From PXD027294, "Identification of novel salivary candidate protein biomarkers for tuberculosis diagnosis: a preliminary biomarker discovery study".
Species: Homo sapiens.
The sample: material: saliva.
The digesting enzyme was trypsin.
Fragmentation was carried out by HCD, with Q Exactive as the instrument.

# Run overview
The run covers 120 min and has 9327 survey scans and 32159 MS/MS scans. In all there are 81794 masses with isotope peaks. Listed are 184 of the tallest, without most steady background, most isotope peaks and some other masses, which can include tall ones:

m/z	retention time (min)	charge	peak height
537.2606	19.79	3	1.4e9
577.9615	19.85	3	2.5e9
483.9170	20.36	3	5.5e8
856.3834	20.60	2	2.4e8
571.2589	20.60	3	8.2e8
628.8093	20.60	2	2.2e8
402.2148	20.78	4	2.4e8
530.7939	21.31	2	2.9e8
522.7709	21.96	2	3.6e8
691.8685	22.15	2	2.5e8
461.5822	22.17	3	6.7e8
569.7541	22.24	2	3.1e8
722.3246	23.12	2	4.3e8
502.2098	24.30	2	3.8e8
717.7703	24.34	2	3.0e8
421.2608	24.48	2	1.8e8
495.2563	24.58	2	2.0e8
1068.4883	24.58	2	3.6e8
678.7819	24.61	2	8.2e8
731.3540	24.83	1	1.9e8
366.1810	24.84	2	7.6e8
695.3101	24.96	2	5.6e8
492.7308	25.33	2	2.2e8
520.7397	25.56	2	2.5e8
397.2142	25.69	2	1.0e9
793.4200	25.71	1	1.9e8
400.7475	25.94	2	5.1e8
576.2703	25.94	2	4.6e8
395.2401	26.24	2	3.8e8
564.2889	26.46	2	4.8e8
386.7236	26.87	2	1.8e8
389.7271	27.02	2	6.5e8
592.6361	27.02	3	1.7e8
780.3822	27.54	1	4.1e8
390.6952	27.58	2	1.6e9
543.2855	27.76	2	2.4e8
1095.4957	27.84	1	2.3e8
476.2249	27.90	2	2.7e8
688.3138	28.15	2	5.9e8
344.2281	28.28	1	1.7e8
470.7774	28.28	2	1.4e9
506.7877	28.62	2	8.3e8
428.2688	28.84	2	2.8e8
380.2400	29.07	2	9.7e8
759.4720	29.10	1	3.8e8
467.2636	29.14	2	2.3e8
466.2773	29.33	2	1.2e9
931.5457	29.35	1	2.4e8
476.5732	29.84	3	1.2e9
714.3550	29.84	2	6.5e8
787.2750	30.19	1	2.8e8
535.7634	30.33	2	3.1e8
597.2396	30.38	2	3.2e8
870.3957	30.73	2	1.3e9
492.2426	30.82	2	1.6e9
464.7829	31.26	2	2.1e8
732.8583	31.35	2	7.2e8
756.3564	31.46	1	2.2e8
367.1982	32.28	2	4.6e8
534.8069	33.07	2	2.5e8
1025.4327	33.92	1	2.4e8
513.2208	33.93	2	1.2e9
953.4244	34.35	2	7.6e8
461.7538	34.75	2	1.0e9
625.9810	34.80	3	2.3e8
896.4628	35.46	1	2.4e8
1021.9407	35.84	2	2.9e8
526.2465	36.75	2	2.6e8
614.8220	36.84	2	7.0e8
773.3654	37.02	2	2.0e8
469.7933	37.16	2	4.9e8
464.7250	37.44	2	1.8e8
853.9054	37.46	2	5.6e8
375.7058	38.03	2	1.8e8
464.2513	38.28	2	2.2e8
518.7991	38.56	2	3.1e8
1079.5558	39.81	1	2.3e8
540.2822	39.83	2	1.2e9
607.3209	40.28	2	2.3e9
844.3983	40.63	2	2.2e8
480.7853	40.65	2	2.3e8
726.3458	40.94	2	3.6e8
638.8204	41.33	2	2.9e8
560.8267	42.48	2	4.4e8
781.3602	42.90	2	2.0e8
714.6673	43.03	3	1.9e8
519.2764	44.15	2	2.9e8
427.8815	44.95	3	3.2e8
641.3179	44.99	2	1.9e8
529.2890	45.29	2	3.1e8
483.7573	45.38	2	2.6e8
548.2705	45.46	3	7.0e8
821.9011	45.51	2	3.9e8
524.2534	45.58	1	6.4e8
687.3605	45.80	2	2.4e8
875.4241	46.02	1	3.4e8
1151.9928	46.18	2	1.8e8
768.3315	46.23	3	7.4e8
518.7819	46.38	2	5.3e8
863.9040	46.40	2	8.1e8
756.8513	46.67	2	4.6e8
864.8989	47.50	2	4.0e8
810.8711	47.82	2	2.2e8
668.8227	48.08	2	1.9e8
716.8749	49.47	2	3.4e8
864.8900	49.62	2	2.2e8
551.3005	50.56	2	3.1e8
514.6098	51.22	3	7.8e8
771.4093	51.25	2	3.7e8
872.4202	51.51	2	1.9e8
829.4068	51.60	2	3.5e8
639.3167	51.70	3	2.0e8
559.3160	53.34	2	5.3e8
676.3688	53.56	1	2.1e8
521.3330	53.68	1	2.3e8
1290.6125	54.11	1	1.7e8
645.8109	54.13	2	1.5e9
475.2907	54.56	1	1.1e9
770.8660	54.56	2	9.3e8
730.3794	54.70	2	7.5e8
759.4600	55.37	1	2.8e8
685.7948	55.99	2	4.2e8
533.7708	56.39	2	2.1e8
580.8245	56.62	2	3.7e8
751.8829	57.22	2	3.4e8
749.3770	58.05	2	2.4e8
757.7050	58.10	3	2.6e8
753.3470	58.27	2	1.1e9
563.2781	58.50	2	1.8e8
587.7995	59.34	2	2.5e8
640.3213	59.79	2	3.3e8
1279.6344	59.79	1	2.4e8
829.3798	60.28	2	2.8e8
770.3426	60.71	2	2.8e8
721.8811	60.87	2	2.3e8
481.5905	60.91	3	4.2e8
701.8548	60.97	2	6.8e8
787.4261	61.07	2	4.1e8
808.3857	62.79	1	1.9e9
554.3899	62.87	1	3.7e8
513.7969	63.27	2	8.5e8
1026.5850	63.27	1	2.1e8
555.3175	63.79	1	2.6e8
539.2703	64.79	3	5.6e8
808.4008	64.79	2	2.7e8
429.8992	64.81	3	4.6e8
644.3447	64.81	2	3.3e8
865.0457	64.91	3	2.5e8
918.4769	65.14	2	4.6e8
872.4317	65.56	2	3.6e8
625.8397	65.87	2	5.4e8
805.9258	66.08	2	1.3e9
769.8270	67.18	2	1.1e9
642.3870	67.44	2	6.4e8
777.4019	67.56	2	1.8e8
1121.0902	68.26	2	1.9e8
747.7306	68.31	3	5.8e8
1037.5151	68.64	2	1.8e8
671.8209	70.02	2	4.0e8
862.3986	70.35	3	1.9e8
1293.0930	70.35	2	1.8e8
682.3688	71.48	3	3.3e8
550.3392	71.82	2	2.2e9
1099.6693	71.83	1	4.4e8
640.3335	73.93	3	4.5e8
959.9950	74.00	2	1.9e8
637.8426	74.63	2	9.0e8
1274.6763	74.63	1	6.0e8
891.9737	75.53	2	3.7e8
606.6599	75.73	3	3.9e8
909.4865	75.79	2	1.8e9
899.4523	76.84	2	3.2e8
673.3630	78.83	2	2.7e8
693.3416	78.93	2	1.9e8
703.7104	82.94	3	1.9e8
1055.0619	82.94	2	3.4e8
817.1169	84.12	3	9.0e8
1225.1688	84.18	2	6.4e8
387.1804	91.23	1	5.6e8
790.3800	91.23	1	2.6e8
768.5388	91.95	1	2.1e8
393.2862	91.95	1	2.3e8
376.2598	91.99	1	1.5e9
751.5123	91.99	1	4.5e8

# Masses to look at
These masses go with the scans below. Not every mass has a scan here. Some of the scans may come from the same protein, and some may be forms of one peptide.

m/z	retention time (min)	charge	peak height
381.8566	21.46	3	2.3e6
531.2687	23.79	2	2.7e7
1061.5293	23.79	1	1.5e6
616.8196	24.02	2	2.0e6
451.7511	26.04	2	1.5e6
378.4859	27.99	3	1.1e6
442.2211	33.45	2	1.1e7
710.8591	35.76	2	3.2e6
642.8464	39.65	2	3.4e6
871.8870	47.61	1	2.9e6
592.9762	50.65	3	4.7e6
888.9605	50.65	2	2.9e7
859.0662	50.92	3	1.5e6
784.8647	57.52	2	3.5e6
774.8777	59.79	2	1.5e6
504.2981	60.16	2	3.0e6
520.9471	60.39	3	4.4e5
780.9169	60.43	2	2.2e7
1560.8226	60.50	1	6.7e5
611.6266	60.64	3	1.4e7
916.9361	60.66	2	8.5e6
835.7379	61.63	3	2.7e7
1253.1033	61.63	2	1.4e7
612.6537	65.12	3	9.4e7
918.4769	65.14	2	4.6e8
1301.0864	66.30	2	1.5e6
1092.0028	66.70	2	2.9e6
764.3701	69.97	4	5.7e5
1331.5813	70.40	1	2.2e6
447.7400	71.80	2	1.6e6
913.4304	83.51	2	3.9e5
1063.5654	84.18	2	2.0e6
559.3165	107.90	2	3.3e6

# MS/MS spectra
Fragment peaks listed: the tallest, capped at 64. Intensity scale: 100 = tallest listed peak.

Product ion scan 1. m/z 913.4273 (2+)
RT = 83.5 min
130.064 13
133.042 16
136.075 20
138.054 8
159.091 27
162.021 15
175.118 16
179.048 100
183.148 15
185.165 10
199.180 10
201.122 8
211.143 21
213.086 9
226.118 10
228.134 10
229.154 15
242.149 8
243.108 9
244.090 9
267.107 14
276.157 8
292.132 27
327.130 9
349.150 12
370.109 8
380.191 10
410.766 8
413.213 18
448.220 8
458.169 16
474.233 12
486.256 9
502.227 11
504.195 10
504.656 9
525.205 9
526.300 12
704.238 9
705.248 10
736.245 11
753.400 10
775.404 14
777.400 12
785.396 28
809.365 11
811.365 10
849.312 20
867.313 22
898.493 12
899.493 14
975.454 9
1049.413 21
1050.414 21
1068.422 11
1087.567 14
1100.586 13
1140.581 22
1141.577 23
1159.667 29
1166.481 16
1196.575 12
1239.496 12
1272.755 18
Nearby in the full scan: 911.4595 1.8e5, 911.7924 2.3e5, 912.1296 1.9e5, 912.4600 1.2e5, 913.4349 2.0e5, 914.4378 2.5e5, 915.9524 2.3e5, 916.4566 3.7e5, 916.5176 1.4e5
Fragment annotation:
y1 +C[+57.0215]	179.05
y2 +L	292.13
y3 +G	349.15
y4 +V	448.22
y7 +DLV	775.40
b5	504.20
b11	1166.48
b8-18	849.31
imm. C(cam)	133.04
Sequence: SGETEDTFIADLVVGLC[+57.0215]
Conf.: highly likely, 90%
Source protein: Alpha-enolase (ENO1, P06733) (or a close relative)

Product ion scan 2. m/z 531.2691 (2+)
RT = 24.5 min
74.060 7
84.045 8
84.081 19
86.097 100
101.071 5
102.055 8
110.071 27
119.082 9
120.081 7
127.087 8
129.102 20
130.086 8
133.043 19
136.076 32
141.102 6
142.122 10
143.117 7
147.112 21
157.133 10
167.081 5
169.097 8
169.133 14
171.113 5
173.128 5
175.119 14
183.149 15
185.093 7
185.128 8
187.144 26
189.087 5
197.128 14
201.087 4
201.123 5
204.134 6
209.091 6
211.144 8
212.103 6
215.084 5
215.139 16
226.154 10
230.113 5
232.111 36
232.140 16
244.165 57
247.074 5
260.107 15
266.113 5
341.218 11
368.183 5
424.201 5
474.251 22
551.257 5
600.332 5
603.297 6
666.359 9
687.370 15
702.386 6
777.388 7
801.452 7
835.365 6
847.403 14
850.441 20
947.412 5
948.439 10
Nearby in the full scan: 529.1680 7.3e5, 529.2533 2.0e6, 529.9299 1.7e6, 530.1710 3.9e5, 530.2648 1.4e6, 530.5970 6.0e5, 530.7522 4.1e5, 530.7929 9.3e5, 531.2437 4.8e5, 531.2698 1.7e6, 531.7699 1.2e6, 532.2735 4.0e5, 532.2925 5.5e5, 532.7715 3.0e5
Fragment annotation:
y1 +K	147.11
y2 +P	244.17
y6	600.33
y7 +S	687.37
y8 +C[+57.0215]	847.40
y8^2	424.20
y9 +T	948.44
b2 +IT	215.14
y1-18	129.10
y1-17	130.09
y2-18	226.15
b2-18	197.13
a2	187.14
imm. T	74.06
imm. K-17	84.08
imm. L/I	86.10
imm. C(cam)	133.04
Sequence: ITC[+57.0215]SGDALPK
Conf.: almost certain, 99%
Source protein: Immunoglobulin lambda variable 3-10 (IGLV3-10, A0A075B6K4) (or a close relative)

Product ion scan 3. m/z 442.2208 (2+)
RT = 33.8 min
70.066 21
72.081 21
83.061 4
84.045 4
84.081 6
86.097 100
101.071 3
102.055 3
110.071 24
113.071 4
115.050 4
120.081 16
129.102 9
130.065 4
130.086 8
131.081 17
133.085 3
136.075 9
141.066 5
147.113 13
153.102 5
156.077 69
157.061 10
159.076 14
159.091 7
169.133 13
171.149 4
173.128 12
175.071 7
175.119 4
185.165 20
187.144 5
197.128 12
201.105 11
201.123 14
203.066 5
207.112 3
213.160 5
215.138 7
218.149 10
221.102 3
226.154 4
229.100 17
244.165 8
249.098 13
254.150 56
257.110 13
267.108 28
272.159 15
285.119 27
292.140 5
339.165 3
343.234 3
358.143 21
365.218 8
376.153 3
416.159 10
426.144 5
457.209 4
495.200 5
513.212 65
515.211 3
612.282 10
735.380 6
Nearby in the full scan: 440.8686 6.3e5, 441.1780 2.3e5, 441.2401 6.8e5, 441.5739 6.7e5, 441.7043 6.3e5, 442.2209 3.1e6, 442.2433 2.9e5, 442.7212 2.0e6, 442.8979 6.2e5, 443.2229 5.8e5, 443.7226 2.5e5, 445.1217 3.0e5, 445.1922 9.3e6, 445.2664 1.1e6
Fragment annotation:
y1 +H	156.08
y2 +E	285.12
y3 +M	416.16
y4 +P	513.21
y4^2	257.11
y5 +V	612.28
b2 +AS	159.08
b3 +L	272.16
y2-18	267.11
y4-18	495.20
b2-18	141.07
b3-18	254.15
a2	131.08
a3	244.17
int(VP-28)	169.13
int(SL-28)	173.13
int(LV-28)	185.17
int(VP)	197.13
int(PM-28)	201.11
int(SL)	201.12
int(LV)	213.16
int(PM)	229.10
int(PME)	358.14
int(VPME)	457.21
imm. P	70.07
imm. V	72.08
imm. E-18	84.05
imm. L/I	86.10
imm. E	102.06
imm. H	110.07
Sequence: ASLVPMEH
Conf.: almost certain, 99%
Source protein: SPARC-like protein 1 (SPARCL1, Q14515)

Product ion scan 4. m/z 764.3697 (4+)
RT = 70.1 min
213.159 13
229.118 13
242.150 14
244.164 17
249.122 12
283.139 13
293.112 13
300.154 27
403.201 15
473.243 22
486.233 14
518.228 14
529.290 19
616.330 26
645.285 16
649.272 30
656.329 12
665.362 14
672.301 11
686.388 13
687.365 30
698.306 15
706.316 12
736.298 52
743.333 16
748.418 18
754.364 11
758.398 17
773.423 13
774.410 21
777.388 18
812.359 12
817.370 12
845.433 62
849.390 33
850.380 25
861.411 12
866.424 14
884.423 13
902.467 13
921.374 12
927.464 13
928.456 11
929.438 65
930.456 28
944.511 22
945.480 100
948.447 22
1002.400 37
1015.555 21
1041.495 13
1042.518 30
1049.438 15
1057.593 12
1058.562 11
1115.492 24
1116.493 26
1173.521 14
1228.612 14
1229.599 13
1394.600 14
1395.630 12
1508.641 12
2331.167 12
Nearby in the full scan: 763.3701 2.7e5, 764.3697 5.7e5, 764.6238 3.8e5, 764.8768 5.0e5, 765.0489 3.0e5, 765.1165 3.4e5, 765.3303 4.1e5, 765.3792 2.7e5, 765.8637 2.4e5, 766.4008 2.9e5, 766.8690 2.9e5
Fragment annotation:
y7	777.39
y9 +PA	945.48
y9^2	473.24
y10 +L	1058.56
b6	672.30
b7 +A	743.33
b10 +SGD	1002.40
b11 +L	1115.49
y9-18	927.46
y9-17	928.46
b8-18	812.36
int(LAG)	242.15
b11 isotope	1116.49
Sequence: FPPSQDASGDLYTTSSQLTLPATQC[+57.0215]LAGK
Conf.: highly likely, 90%
Source protein: Immunoglobulin heavy constant alpha 1 (IGHA1, P01876)

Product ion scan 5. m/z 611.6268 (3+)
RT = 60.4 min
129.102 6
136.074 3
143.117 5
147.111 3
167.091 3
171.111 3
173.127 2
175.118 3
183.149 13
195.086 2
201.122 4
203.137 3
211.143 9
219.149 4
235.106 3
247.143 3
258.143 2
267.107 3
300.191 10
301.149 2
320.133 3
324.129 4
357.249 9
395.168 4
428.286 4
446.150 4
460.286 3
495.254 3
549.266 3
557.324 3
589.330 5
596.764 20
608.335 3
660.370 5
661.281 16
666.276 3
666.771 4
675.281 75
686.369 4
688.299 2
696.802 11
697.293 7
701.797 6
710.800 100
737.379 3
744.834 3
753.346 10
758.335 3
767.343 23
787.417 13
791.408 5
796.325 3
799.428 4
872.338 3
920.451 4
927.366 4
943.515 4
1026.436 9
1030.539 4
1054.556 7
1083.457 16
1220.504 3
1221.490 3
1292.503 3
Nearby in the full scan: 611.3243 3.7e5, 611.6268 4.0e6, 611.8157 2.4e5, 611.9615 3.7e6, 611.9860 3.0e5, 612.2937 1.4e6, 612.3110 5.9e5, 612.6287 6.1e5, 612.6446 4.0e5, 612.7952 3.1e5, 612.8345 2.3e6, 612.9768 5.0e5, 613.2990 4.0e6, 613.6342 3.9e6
Fragment annotation:
y2 +LA	203.14
y3 +P	300.19
b3 +KGD	301.15
b5 +TF	549.27
b7 +SC[+57.0215]	796.33
b8 +M	927.37
b9 +V	1026.44
b10 +G	1083.46
b11 +H	1220.50
b12^2 +E	675.28
b13^2 +A	710.80
b14^2 +L	767.34
b12-18^2	666.28
b12-17^2	666.77
b13-18^2	701.80
b14-18^2	758.34
int(GH-28)	167.09
int(LP-28)	183.15
int(GH)	195.09
int(LP)	211.14
int(FS)	235.11
int(HE)	267.11
int(GHE)	324.13
int(GHEA)	395.17
Sequence: KGDTFSC[+57.0215]MVGHEALPLA
Conf.: almost certain, 99%
Source protein: Immunoglobulin heavy constant alpha 1 (IGHA1, P01876)

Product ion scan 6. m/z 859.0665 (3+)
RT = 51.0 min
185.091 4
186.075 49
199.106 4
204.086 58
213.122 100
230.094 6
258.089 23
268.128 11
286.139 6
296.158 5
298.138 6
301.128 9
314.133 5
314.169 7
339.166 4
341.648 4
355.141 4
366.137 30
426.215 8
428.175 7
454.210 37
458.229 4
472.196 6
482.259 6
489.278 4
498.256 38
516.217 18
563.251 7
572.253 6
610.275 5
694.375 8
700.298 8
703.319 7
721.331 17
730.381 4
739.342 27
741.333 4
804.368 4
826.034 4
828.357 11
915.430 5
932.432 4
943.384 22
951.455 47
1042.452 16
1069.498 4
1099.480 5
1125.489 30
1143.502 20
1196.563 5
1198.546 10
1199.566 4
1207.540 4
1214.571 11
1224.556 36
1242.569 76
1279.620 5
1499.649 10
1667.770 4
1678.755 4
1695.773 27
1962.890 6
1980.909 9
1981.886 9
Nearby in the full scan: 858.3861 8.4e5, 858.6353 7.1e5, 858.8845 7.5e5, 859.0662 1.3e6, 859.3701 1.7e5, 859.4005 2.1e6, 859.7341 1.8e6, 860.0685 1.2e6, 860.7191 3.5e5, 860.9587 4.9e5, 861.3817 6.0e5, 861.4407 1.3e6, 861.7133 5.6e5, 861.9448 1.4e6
Fragment annotation:
y5	498.26
b2 +HY	301.13
b4 +TN	516.22
b6 +PS	700.30
b7 +Q	828.36
b8 +D	943.38
b8^2	472.20
b9 +V	1042.45
b10 +T	1143.50
b10^2	572.25
b11 +V	1242.57
b13 +PC[+57.0215]	1499.65
b15 +PV	1695.77
b18 +PST	1980.91
y2-18	185.09
b6-18^2	341.65
b10-18	1125.49
b10-18^2	563.25
b11-18	1224.56
b15-17	1678.76
b18-18	1962.89
a11	1214.57
a15	1667.77
int(PST-18)	268.13
int(PST)	286.14
int(TPP)	296.16
int(PC[+57.0215]P)	355.14
int(PSQD)	428.18
int(VPC[+57.0215]P)	454.21
int(PVPST)	482.26
Sequence: HYTNPSQDVTVPC[+57.0215]PVPSTPPTPSP
Conf.: highly likely, 90%
Source protein: Immunoglobulin heavy constant alpha 1 (IGHA1, P01876)

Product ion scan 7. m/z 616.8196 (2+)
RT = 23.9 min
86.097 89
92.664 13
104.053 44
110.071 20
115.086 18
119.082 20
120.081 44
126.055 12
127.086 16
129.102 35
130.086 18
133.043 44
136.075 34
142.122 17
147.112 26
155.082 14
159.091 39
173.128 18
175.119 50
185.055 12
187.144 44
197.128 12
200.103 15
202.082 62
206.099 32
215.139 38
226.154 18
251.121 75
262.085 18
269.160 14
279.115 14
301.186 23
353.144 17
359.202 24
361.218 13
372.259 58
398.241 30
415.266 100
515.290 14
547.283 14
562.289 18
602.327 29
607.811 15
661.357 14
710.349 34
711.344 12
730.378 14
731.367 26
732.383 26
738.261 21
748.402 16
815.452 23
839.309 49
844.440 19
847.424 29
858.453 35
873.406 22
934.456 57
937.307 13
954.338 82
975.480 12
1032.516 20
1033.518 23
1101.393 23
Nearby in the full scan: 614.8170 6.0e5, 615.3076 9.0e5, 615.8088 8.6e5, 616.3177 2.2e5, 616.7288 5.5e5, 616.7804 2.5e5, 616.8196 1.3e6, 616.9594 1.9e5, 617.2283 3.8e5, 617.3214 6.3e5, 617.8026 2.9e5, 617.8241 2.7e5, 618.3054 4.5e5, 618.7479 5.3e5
Fragment annotation:
y1 +K	147.11
y3 +PK[+43.0058]	415.27
y8	858.45
b2 +IT	215.14
y1-18	129.10
y1-17	130.09
y2-17	301.19
y3-17	398.24
b2-18	197.13
a2	187.14
parent-18^2	607.81
imm. L/I	86.10
imm. C(cam)	133.04
Sequence: ITC[+57.0215]SGDALPK[+43.0058]K
Conf.: about even, 40%
Source protein: Immunoglobulin lambda variable 3-10 (IGLV3-10, A0A075B6K4), if the peptide is right

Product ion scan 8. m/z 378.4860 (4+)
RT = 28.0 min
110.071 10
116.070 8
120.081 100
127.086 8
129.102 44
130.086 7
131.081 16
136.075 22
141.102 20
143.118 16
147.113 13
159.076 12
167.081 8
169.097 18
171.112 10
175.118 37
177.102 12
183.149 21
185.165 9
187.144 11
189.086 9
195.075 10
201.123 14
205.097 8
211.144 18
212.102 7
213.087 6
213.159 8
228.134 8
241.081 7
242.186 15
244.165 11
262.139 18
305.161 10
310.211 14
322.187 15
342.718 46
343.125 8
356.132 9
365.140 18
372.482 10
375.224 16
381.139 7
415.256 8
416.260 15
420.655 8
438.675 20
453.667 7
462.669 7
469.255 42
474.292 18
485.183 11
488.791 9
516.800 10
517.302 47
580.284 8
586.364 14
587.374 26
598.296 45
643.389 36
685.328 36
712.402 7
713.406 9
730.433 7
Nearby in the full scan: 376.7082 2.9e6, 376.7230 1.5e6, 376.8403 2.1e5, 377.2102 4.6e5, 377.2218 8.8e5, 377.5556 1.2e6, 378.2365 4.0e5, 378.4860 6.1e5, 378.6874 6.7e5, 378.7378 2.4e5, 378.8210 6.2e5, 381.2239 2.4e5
Fragment annotation: -
Sequence: none found

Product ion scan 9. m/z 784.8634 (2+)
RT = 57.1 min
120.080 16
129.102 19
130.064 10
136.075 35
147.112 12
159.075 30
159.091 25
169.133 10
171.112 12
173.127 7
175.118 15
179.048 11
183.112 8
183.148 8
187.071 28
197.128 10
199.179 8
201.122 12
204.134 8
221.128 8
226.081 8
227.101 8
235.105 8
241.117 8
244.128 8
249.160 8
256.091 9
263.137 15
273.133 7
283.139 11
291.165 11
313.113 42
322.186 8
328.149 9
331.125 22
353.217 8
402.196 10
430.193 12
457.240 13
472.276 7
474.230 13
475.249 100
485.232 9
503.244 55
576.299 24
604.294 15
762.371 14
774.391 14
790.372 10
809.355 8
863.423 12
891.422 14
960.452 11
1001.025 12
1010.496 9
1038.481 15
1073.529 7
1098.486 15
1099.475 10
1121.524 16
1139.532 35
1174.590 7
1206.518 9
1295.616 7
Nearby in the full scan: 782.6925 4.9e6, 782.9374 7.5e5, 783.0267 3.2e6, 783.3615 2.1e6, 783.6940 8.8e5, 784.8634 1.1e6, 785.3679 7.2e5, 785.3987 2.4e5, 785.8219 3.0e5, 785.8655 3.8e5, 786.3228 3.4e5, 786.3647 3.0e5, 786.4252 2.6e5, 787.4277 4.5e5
Fragment annotation:
y1 +K	147.11
y2 +G	204.13
y3 +S	291.17
y5 +PS[+27.9949]	503.24
y6 +T	604.29
y7 +W	790.37
y8 +T	891.42
y9 +F	1038.48
y10 +T	1139.53
y12 +GV	1295.62
b2 +DA	187.07
b4 +SG	331.13
b5 +V	430.19
y1-18	129.10
y5-18	485.23
y10-18	1121.52
b3-18	256.09
b4-18	313.11
a2	159.08
a5	402.20
int(VT-28)	173.13
int(VT-18)	183.11
int(VT)	201.12
int(SGV)	244.13
imm. F	120.08
imm. W	159.09
Sequence: DASGVTFTWTPS[+27.9949]SGK
Conf.: about even, 40%
Not ruled out: DASGVTFT[+27.9949]WTPSSGK (less likely, 20%); DASGVTFTWT[+27.9949]PSSGK (less likely, 10%); DASGVT[+27.9949]FTWTPSSGK (less likely, 10%)
Localization is not certain.
Source protein: Immunoglobulin heavy constant alpha 1 (IGHA1, P01876)

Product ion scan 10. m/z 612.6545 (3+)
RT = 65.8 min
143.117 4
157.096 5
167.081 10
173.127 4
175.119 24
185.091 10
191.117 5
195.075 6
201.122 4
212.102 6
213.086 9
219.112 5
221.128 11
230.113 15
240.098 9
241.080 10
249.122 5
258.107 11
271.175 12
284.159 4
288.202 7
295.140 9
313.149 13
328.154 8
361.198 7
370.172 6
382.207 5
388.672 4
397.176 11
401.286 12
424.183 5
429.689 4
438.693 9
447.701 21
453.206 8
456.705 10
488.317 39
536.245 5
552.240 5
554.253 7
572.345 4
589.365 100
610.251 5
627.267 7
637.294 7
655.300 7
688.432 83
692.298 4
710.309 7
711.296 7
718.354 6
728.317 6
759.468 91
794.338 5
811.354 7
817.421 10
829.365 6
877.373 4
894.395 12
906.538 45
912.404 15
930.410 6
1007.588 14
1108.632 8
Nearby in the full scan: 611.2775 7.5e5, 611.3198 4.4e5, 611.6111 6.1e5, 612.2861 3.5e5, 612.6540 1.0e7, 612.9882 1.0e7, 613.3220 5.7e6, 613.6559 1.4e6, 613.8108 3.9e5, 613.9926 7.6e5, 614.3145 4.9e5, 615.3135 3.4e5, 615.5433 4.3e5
Fragment annotation:
y1 +R	175.12
y2 +L	288.20
y3 +I	401.29
y4 +S	488.32
y5 +T	589.37
y6 +V	688.43
y7 +A	759.47
y8 +F	906.54
y9 +T	1007.59
y10 +T	1108.63
b2 +QE	258.11
b6	627.27
b7 +T	728.32
b8 +T	829.37
b9 +T	930.41
y2-17	271.18
b2-18	240.10
b2-17	241.08
b4-18	424.18
b5-18	552.24
b7-18	710.31
b7-17	711.30
b8-18	811.35
b9-18	912.40
a2	230.11
int(PS-28)	157.10
int(PS-18)	167.08
int(VT-28)	173.13
int(PS)	185.09
int(FA-28)	191.12
int(VT)	201.12
int(FA)	219.11
int(TF-28)	221.13
int(TF)	249.12
int(PSQ-18)	295.14
int(PSQ)	313.15
int(PSQG)	370.17
Sequence: QEPSQGTTTFAVTSILR
Conf.: almost certain, 99%
Source protein: Immunoglobulin heavy constant alpha 1 (IGHA1, P01876)

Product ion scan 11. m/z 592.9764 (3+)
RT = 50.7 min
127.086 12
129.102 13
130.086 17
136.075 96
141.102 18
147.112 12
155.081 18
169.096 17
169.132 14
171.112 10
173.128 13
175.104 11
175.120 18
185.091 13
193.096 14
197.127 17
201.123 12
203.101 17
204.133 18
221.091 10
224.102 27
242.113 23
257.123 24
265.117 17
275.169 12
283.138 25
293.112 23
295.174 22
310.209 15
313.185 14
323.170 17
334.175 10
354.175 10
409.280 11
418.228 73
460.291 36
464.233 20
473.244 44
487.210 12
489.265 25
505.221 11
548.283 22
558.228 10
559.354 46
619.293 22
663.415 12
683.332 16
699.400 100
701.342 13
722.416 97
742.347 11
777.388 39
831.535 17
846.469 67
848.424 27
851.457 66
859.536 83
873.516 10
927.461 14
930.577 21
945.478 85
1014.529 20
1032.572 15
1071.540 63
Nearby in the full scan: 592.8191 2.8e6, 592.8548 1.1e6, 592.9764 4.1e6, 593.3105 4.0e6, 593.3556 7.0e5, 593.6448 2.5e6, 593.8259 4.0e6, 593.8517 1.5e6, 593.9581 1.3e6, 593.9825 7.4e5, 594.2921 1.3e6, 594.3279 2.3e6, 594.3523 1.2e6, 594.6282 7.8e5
Relative to scan 4, the neutral mass is about 1277.54 Da lighter. Shared peaks include that scan's y7, y9 and y9^2.
Fragment annotation:
y1 +K	147.11
y2 +G	204.13
y3 +A	275.17
y5 +C[+57.0215]L	548.28
y7 +TQ	777.39
y8 +A	848.42
y9 +P	945.48
y9^2	473.24
b2 +TT	203.10
b5 +SSQ	505.22
y1-18	129.10
y1-17	130.09
y9-18	927.46
y9-18^2	464.23
b2-18	185.09
b5-18	487.21
b7-18	701.34
a2	175.10
int(PATQC[+57.0215])	558.23
Sequence: TTSSQLTLPATQC[+57.0215]LAGK
Conf.: almost certain, 99%
Source protein: Immunoglobulin heavy constant alpha 1 (IGHA1, P01876)

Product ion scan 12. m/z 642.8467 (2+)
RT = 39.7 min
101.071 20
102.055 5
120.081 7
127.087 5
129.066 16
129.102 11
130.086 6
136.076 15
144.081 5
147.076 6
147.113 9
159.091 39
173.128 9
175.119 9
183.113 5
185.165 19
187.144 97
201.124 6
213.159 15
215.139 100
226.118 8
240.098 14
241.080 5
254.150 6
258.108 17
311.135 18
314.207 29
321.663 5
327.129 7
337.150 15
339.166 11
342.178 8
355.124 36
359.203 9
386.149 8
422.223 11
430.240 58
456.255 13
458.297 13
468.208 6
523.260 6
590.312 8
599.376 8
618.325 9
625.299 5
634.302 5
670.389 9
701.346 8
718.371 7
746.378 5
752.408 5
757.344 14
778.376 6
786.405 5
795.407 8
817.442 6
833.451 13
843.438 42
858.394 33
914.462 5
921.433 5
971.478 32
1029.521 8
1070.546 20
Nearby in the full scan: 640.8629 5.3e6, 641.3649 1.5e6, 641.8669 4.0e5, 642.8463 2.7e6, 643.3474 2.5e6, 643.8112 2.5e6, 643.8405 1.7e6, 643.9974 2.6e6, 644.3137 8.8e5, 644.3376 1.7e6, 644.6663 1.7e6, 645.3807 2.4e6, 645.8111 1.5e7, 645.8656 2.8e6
Fragment annotation:
y1 +R	175.12
y3 +PS	359.20
y4 +A	430.24
y6^2 +PD	321.66
y7 +D	757.34
y8 +T	858.39
y9 +L	971.48
y10 +V	1070.55
b2 +TL	215.14
b3 +V	314.21
y3-17	342.18
y6-17	625.30
a2	187.14
int(LV-28)	185.17
int(LV)	213.16
int(PDAPS)	468.21
Sequence: TLVLTDPDAPSR
Conf.: almost certain, 99%
Source protein: Phosphatidylethanolamine-binding protein 1 (PEBP1, P30086)

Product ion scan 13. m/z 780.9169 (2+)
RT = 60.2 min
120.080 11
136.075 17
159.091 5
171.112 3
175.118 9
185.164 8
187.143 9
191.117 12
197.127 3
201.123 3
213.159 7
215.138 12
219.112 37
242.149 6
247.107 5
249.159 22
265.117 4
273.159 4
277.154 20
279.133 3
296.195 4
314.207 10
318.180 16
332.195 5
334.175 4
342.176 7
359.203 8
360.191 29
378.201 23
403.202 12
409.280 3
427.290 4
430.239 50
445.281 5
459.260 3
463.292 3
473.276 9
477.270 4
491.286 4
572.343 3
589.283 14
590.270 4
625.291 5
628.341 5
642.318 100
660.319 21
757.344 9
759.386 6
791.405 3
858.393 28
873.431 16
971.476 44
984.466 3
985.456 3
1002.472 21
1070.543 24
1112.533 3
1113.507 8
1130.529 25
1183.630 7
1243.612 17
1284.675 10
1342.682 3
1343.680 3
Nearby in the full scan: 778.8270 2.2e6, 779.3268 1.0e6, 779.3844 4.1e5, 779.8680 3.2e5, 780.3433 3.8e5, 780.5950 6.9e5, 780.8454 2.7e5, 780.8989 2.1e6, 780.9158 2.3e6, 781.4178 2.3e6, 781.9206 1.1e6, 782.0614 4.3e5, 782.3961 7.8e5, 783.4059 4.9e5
Against scan 12, the neutral mass is about 276.14 Da heavier. Recurring here: that scan's y1, y3, y4, y7, y8, y9 and y10. Moved by the same mass: scan 12's b2 to 491.29 (b4 here).
Fragment annotation:
y1 +R	175.12
y3 +PS	359.20
y4 +A	430.24
y6 +PD	642.32
y7 +D	757.34
y8 +T	858.39
y9 +L	971.48
y10 +V	1070.54
y11 +L	1183.63
y12 +T	1284.68
b2 +LY	277.15
b3 +T	378.20
b4 +L	491.29
y3-17	342.18
y6-17	625.29
b3-18	360.19
b4-18	473.28
b5-18	572.34
a2	249.16
a4	463.29
int(LV-28)	185.16
int(TL-28)	187.14
int(TL-18)	197.13
int(LV)	213.16
int(TL)	215.14
int(YT-18)	247.11
int(YT)	265.12
int(TLV-18)	296.20
int(TLV)	314.21
int(TLVL)	427.29
int(YTLV)	477.27
imm. Y	136.08
Sequence: LYTLVLTDPDAPSR
Conf.: almost certain, 99%
Source protein: Phosphatidylethanolamine-binding protein 1 (PEBP1, P30086)
Further peaks fit a co-eluting peptide: FAVLQENVAWGNGR/2 at m/z 780.90, with b2 219.11, b3 318.18, y4 403.20, y5 589.28, y6 660.32, y7 759.39, y8 873.43, y9 1002.47, y10 1130.53, y11 1243.61, y12 1342.68

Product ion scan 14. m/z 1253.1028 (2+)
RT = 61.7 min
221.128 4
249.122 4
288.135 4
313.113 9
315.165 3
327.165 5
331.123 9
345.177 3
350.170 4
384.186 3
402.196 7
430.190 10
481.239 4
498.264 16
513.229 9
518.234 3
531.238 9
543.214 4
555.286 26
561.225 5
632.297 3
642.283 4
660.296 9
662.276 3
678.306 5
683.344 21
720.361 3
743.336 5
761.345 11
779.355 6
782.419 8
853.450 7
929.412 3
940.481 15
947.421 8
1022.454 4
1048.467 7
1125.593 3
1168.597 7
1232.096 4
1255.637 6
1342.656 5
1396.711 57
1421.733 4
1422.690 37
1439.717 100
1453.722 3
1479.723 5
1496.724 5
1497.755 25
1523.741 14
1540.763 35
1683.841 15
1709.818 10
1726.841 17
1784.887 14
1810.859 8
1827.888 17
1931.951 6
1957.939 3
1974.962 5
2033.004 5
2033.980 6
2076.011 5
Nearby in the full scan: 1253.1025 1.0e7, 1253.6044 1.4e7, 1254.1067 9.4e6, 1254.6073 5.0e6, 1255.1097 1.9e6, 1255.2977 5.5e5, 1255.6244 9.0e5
Fragment annotation:
y4	498.26
y5 +G	555.29
y6 +Q	683.34
y7 +V	782.42
y8 +A	853.45
y9 +S	940.48
y11 +GK[+43.0058]	1168.60
y12 +S	1255.64
y13 +S	1342.66
y14 +P	1439.72
y14^2	720.36
y15 +T	1540.76
y16 +W	1726.84
y17 +T	1827.89
y18 +F	1974.96
y19 +T	2076.01
b4	331.12
b5 +V	430.19
b6 +T	531.24
b7 +F	678.31
b8 +T	779.36
y3-17	384.19
y4-17	481.24
y14-17	1422.69
y15-17	1523.74
y16-17	1709.82
y17-17	1810.86
y18-17	1957.94
b4-18	313.11
b6-18	513.23
b7-18	660.30
b8-18	761.35
b9-18	947.42
b10-18	1048.47
a5	402.20
int(TF-28)	221.13
int(TF)	249.12
int(TW)	288.14
int(ASGV)	315.17
int(SGVT)	345.18
int(TFT)	350.17
Sequence: DASGVTFTWTPSSGK[+43.0058]SAVQGPPER
Conf.: highly likely, 90%
Source protein: Immunoglobulin heavy constant alpha 1 (IGHA1, P01876)

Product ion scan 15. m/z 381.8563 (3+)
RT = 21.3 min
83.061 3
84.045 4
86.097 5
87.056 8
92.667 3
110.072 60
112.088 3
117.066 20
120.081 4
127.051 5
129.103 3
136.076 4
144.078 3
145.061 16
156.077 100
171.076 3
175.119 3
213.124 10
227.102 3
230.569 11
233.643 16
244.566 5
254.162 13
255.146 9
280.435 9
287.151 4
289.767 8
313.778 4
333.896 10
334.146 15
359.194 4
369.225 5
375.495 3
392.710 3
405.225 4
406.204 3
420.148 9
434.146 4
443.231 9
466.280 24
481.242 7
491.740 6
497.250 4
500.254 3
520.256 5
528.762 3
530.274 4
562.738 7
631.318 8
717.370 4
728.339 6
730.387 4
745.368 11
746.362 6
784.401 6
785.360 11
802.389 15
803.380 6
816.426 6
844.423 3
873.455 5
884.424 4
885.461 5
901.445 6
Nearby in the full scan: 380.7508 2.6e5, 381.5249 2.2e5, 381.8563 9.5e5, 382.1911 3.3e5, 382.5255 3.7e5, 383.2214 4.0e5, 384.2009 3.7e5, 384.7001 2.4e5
Fragment annotation:
y1 +H	156.08
y2 +V	255.15
y4 +PE	481.24
y6^2 +FR	392.71
y7 +T	885.46
y7^2	443.23
y8^2 +N	500.25
y9^2 +G	528.76
b2 +SG	145.06
y8-17^2	491.74
y9-17^2	520.26
b2-18	127.05
a2	117.07
int(PE)	227.10
int(RP)	254.16
int(TFR)	405.23
int(FRPE)	530.27
imm. E-18	84.05
imm. N	87.06
imm. H	110.07
imm. R-17	112.09
imm. F	120.08
Sequence: SGNTFRPEVH
Conf.: almost certain, 99%
Source protein: Immunoglobulin heavy constant alpha 1 (IGHA1, P01876) (or a close relative)

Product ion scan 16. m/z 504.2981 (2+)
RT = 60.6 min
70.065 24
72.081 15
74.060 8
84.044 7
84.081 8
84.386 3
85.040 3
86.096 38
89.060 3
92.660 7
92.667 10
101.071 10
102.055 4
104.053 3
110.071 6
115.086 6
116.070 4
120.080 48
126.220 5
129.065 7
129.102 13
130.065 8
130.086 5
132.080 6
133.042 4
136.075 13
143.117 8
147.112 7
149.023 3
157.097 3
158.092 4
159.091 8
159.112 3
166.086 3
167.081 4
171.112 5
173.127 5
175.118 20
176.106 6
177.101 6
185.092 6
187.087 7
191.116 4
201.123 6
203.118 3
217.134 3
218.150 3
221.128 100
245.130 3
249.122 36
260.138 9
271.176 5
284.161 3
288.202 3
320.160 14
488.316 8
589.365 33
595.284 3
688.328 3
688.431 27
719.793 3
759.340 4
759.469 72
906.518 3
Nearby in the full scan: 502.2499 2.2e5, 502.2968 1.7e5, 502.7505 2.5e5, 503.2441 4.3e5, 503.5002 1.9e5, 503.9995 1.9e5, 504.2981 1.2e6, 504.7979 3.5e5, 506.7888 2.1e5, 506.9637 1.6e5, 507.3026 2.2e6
Relative to scan 10, the neutral mass is about 828.36 Da lighter. The peaks in common include that scan's y1, y2, y4, y5, y6 and y7.
Fragment annotation:
y1 +R	175.12
y2 +L	288.20
y4 +SI	488.32
y5 +T	589.37
y6 +V	688.43
y7 +A	759.47
b2 +TF	249.12
b3 +A	320.16
y1-17	158.09
y2-17	271.18
a1	74.06
a2	221.13
int(AV-28)	143.12
int(AV)	171.11
int(VT-28)	173.13
int(VT)	201.12
imm. V	72.08
imm. L/I	86.10
imm. F	120.08
Sequence: TFAVTSILR
Conf.: almost certain, 99%
Source protein: Immunoglobulin heavy constant alpha 1 (IGHA1, P01876)

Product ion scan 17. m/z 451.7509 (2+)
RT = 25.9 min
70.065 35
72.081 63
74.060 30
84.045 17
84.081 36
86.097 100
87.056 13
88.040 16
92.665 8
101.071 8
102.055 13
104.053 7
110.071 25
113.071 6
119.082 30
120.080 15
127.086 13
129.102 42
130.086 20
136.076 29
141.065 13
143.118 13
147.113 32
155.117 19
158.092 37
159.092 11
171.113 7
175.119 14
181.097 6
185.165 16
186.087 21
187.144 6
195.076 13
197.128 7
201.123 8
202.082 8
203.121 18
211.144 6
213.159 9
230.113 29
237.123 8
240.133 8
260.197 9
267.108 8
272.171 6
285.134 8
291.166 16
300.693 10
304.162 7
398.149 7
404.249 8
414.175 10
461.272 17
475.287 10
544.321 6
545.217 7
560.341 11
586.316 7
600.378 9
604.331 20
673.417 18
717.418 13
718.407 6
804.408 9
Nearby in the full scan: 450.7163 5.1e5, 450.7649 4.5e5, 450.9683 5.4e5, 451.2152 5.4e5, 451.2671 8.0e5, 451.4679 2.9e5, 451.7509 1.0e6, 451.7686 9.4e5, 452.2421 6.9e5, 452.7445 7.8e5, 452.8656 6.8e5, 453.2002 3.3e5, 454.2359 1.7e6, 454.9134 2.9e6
Fragment annotation:
y1 +K	147.11
y3 +GS	291.17
y4 +L	404.25
y5 +A	475.29
y6 +E	604.33
y7 +I	717.42
b2 +NA	186.09
y1-18	129.10
y1-17	130.09
y6-18	586.32
a1	87.06
a2	158.09
imm. E-18	84.05
imm. K-17	84.08
imm. L/I	86.10
imm. E	102.06
Sequence: NAIEALGSK
Conf.: almost certain, 99%
Source protein: Protein FAM3B (FAM3B, P58499)

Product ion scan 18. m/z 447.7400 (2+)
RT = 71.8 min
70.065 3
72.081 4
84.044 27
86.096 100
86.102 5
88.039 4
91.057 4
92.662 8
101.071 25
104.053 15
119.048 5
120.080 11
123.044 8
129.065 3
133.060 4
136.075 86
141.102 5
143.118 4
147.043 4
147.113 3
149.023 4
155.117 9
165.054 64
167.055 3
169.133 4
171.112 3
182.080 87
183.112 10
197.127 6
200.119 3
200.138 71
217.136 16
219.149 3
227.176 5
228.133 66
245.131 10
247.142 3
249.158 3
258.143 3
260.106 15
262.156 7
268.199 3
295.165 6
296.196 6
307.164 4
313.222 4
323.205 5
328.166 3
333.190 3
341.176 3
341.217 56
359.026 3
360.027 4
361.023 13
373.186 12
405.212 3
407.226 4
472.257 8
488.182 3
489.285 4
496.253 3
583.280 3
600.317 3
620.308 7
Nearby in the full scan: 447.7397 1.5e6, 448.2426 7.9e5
Fragment annotation:
y1 +Y	182.08
y2 +L	295.17
b2 +NI	228.13
b3 +L	341.22
b4 +M	472.26
b5 +Q	600.32
y3-18	405.21
b3-18	323.21
a2	200.14
a3	313.22
int(LM-28)	217.14
int(IL)	227.18
int(LM)	245.13
int(MQ)	260.11
int(LMQ)	373.19
imm. Q-17	84.04
imm. L/I	86.10
imm. Q	101.07
imm. M	104.05
imm. Y	136.08
Sequence: NILMQLY
Conf.: highly likely, 95%
Source protein: SPARC-like protein 1 (SPARCL1, Q14515)

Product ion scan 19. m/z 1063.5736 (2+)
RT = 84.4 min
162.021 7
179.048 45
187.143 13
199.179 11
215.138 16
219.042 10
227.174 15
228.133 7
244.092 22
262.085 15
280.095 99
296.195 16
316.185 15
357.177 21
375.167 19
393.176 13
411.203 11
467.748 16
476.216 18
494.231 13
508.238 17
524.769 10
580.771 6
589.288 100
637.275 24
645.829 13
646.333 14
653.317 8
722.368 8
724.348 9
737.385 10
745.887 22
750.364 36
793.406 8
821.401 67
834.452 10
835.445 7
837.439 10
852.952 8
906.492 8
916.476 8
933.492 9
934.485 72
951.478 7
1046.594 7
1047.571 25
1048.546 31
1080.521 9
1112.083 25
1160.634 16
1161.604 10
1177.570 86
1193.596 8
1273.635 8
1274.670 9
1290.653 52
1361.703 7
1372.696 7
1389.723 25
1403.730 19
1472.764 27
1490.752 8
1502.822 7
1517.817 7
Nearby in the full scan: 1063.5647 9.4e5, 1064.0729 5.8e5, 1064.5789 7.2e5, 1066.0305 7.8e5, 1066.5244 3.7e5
Fragment annotation:
y7	834.45
y9 +LV	1046.59
b6	653.32
b7 +A	724.35
b8 +L	837.44
b9 +N	951.48
b10 +E	1080.52
b11 +L	1193.60
y8-17	916.48
b4-18	393.18
b12-18	1274.67
Sequence: PPSEELALNELVTLTC[+57.0215]LAR
Conf.: about even, 60%
Source protein: Immunoglobulin heavy constant alpha 1 (IGHA1, P01876) (or a close relative), if the peptide is right

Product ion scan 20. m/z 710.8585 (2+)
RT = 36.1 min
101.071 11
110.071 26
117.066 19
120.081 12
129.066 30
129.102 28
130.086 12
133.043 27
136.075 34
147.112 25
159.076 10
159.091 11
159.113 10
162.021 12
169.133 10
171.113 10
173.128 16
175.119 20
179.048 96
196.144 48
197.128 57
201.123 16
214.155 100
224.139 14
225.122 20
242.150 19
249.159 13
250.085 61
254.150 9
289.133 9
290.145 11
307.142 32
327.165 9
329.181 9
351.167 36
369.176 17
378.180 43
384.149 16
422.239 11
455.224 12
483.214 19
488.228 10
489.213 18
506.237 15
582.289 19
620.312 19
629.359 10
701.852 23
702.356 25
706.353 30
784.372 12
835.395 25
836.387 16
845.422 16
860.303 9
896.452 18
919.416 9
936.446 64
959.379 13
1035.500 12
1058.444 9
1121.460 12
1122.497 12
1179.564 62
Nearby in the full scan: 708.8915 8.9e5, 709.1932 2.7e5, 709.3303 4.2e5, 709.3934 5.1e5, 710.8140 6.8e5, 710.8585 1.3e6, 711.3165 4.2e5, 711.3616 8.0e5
Fragment annotation:
y1 +K	147.11
y2 +C[+57.0215]	307.14
y3 +A	378.18
y4 +Q	506.24
y6 +SI	706.35
y7 +E	835.40
y8 +T	936.45
y11 +GSV	1179.56
b2 +QI	242.15
y1-18	129.10
y1-17	130.09
y2-18	289.13
y4-18	488.23
y4-17	489.21
y8-17	919.42
b2-18	224.14
b2-17	225.12
b4-17	369.18
a1	101.07
a2	214.16
parent-18^2	701.85
int(IG)	171.11
int(VT-28)	173.13
int(VT)	201.12
int(SIQ)	329.18
imm. C(cam)	133.04
parent-18^2 isotope	702.36
Sequence: QIGSVTESIQAC[+57.0215]K
Conf.: about even, 50%
Not ruled out: QIGSVTESLQAC[+57.0215]K (about even, 50%)
I/L variants: identical fragment masses.
Source protein: Alpha-enolase (ENO1, P06733) (or a close relative)

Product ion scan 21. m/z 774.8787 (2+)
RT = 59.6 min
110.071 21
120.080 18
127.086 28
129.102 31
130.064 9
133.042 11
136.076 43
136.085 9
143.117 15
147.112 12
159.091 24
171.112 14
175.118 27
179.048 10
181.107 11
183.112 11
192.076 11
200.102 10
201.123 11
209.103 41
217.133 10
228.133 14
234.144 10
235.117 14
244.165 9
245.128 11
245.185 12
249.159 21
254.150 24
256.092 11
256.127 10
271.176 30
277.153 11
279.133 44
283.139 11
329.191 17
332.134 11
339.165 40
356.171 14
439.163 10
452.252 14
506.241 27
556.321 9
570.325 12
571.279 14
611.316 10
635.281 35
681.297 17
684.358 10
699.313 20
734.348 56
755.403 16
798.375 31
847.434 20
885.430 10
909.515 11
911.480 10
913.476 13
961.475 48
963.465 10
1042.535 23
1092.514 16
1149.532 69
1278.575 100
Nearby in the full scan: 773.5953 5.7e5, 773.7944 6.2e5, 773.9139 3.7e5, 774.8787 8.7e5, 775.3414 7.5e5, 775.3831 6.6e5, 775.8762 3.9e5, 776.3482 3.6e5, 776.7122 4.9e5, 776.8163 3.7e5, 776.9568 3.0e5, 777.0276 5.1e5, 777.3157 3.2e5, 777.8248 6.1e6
Fragment annotation:
y1 +R	175.12
y4 +AME	506.24
y5 +E	635.28
y6 +V	734.35
y7 +I	847.43
y8 +N	961.48
y9 +M	1092.51
y10 +G	1149.53
y11 +E	1278.58
b2 +VK[+43.0058]	271.18
b2-17	254.15
b7-17	798.38
Sequence: VK[+43.0058]EGMNIVEAMER
Conf.: highly likely, 85%
Source protein: Peptidyl-prolyl cis-trans isomerase A (PPIA, P62937)

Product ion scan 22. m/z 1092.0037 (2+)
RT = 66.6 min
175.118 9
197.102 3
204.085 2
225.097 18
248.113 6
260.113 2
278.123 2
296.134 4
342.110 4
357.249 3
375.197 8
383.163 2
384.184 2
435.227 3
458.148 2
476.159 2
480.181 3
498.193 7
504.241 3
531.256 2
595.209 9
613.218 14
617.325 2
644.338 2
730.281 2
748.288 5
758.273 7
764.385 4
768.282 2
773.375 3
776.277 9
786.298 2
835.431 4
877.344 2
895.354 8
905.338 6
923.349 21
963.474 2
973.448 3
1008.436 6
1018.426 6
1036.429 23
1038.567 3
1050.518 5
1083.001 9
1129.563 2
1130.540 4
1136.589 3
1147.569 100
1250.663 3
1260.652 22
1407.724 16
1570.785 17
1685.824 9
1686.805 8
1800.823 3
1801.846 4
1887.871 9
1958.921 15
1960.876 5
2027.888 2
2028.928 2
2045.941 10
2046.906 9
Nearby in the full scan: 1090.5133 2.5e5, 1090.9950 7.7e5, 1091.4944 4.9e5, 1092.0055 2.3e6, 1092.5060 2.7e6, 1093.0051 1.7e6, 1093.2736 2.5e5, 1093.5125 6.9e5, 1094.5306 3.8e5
Fragment annotation:
y1 +R	175.12
y3 +AE	375.20
y4 +E	504.24
y5 +L	617.33
y6 +F	764.39
y7 +A	835.43
y8 +Q	963.47
y9 +S	1050.52
y10 +P	1147.57
y11 +I	1260.65
y12 +F	1407.72
y13 +Y	1570.79
y14 +D	1685.82
y15 +D	1800.82
y16 +S	1887.87
y17 +A	1958.92
y18 +S	2045.94
b2 +HS	225.10
b3 +A	296.13
b4 +S	383.16
b5 +D	498.19
b6 +D	613.22
b7 +Y	776.28
b8 +F	923.35
b9 +I	1036.43
y10-18	1129.56
y10-17	1130.54
y18-17	2028.93
b3-18	278.12
b5-18	480.18
b6-18	595.21
b7-18	758.27
b8-18	905.34
b9-18	1018.43
a2	197.10
a7	748.29
a8	895.35
a9	1008.44
parent-18^2	1083.00
int(PSQA)	384.18
int(PSQAF)	531.26
int(PSQAFL)	644.34
Sequence: HSASDDYFIPSQAFLEAER
Conf.: almost certain, 99%
Source protein: SPARC-like protein 1 (SPARCL1, Q14515)

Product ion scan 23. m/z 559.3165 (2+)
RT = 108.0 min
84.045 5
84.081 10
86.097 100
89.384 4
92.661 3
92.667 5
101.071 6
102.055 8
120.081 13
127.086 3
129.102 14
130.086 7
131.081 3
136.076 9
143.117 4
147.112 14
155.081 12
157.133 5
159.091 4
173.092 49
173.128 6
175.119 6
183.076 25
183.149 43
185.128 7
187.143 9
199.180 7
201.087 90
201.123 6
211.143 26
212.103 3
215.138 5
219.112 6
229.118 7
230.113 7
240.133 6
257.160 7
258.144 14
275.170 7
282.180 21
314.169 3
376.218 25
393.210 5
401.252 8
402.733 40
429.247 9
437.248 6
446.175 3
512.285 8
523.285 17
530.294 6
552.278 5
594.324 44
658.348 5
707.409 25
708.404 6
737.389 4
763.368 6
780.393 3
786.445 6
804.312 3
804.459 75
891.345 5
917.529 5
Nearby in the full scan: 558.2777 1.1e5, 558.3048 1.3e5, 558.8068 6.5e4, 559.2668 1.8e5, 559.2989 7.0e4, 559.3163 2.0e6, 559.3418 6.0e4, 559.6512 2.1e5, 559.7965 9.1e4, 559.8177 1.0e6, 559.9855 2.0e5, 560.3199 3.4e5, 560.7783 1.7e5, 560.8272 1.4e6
Fragment annotation:
y1 +K	147.11
y2 +Q	275.17
y3 +T	376.22
y4 +F	523.29
y5 +A	594.32
y6 +L	707.41
y7 +P	804.46
y7^2	402.73
b2 +EA	201.09
b3 +L	314.17
y1-18	129.10
y1-17	130.09
y2-18	257.16
y2-17	258.14
y7-18	786.45
b2-18	183.08
b4-18	393.21
a1	102.06
a2	173.09
int(AL-28)	157.13
int(LP-28)	183.15
int(AL)	185.13
int(LP)	211.14
int(TQ-18)	212.10
int(AF)	219.11
int(TQ)	230.11
int(ALP)	282.18
int(PLAF)	429.25
int(PLAFT)	530.29
imm. E-18	84.05
imm. K-17	84.08
imm. L/I	86.10
imm. Q	101.07
imm. F	120.08
Sequence: EALPLAFTQK
Conf.: almost certain, 99%
Source protein: Immunoglobulin heavy constant alpha 1 (IGHA1, P01876) (or a close relative)

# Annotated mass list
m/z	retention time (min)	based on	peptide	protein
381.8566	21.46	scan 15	SGNTFRPEVH	IGHA1 (or a close relative)
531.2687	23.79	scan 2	ITC[+57.0215]SGDALPK	IGLV3-10 (or a close relative)
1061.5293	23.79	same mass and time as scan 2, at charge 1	ITC[+57.0215]SGDALPK	IGLV3-10 (or a close relative)
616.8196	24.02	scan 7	ITC[+57.0215]SGDALPK[+43.0058]K (only a guess)	IGLV3-10, if the peptide is right
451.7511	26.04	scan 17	NAIEALGSK	FAM3B
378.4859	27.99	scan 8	unlabelled	-
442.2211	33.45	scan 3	ASLVPMEH	SPARCL1
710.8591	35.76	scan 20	QIGSVTESIQAC[+57.0215]K (I or L uncertain)	ENO1 (or a close relative)
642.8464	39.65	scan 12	TLVLTDPDAPSR	PEBP1
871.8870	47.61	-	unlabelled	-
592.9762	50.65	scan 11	TTSSQLTLPATQC[+57.0215]LAGK	IGHA1
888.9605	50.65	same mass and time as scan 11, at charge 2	TTSSQLTLPATQC[+57.0215]LAGK	IGHA1
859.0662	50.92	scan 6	HYTNPSQDVTVPC[+57.0215]PVPSTPPTPSP	IGHA1
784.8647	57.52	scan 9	DASGVTFTWTPS[+27.9949]SGK (site uncertain)	IGHA1
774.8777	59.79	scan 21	VK[+43.0058]EGMNIVEAMER	PPIA
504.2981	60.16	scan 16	TFAVTSILR	IGHA1
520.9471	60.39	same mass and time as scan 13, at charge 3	LYTLVLTDPDAPSR	PEBP1
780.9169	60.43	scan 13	LYTLVLTDPDAPSR	PEBP1
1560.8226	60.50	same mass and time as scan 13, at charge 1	LYTLVLTDPDAPSR	PEBP1
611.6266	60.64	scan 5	KGDTFSC[+57.0215]MVGHEALPLA	IGHA1
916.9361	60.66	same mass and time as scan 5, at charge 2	KGDTFSC[+57.0215]MVGHEALPLA	IGHA1
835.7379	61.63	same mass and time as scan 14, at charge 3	DASGVTFTWTPSSGK[+43.0058]SAVQGPPER	IGHA1
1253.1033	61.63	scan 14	DASGVTFTWTPSSGK[+43.0058]SAVQGPPER	IGHA1
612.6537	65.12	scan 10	QEPSQGTTTFAVTSILR	IGHA1
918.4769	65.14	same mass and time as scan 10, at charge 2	QEPSQGTTTFAVTSILR	IGHA1
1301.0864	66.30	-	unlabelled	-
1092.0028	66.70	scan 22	HSASDDYFIPSQAFLEAER	SPARCL1
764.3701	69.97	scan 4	FPPSQDASGDLYTTSSQLTLPATQC[+57.0215]LAGK	IGHA1
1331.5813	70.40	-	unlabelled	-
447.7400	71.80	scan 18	NILMQLY	SPARCL1
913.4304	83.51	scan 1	SGETEDTFIADLVVGLC[+57.0215]	ENO1 (or a close relative)
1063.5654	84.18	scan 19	PPSEELALNELVTLTC[+57.0215]LAR (uncertain)	IGHA1 (or a close relative), if the peptide is right
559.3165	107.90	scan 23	EALPLAFTQK	IGHA1 (or a close relative)

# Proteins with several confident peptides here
- Scans 1 and 20: 2 peptides of Alpha-enolase (ENO1, P06733). These scans cover residues 346-358 and 373-389 of its 434 residues. Each could also come from a close relative.
- Scans 3, 18 and 22: 3 peptides of SPARC-like protein 1 (SPARCL1, Q14515). These scans cover residues 355-373, 533-539 and 618-625 of its 664 residues.
- Scans 4, 5, 6, 9, 10, 11, 14, 15, 16 and 23: 10 peptides of Immunoglobulin heavy constant alpha 1 (IGHA1, P01876). These scans cover residues 53-81, 89-112, 154-177, 222-231, 283-299 and 307-327 of its 398 residues. 2 of the peptides could also come from a close relative. Scan 19 may belong here too.
- Scans 12 and 13: 2 peptides of Phosphatidylethanolamine-binding protein 1 (PEBP1, P30086). These scans cover residues 63-76 of its 187 residues.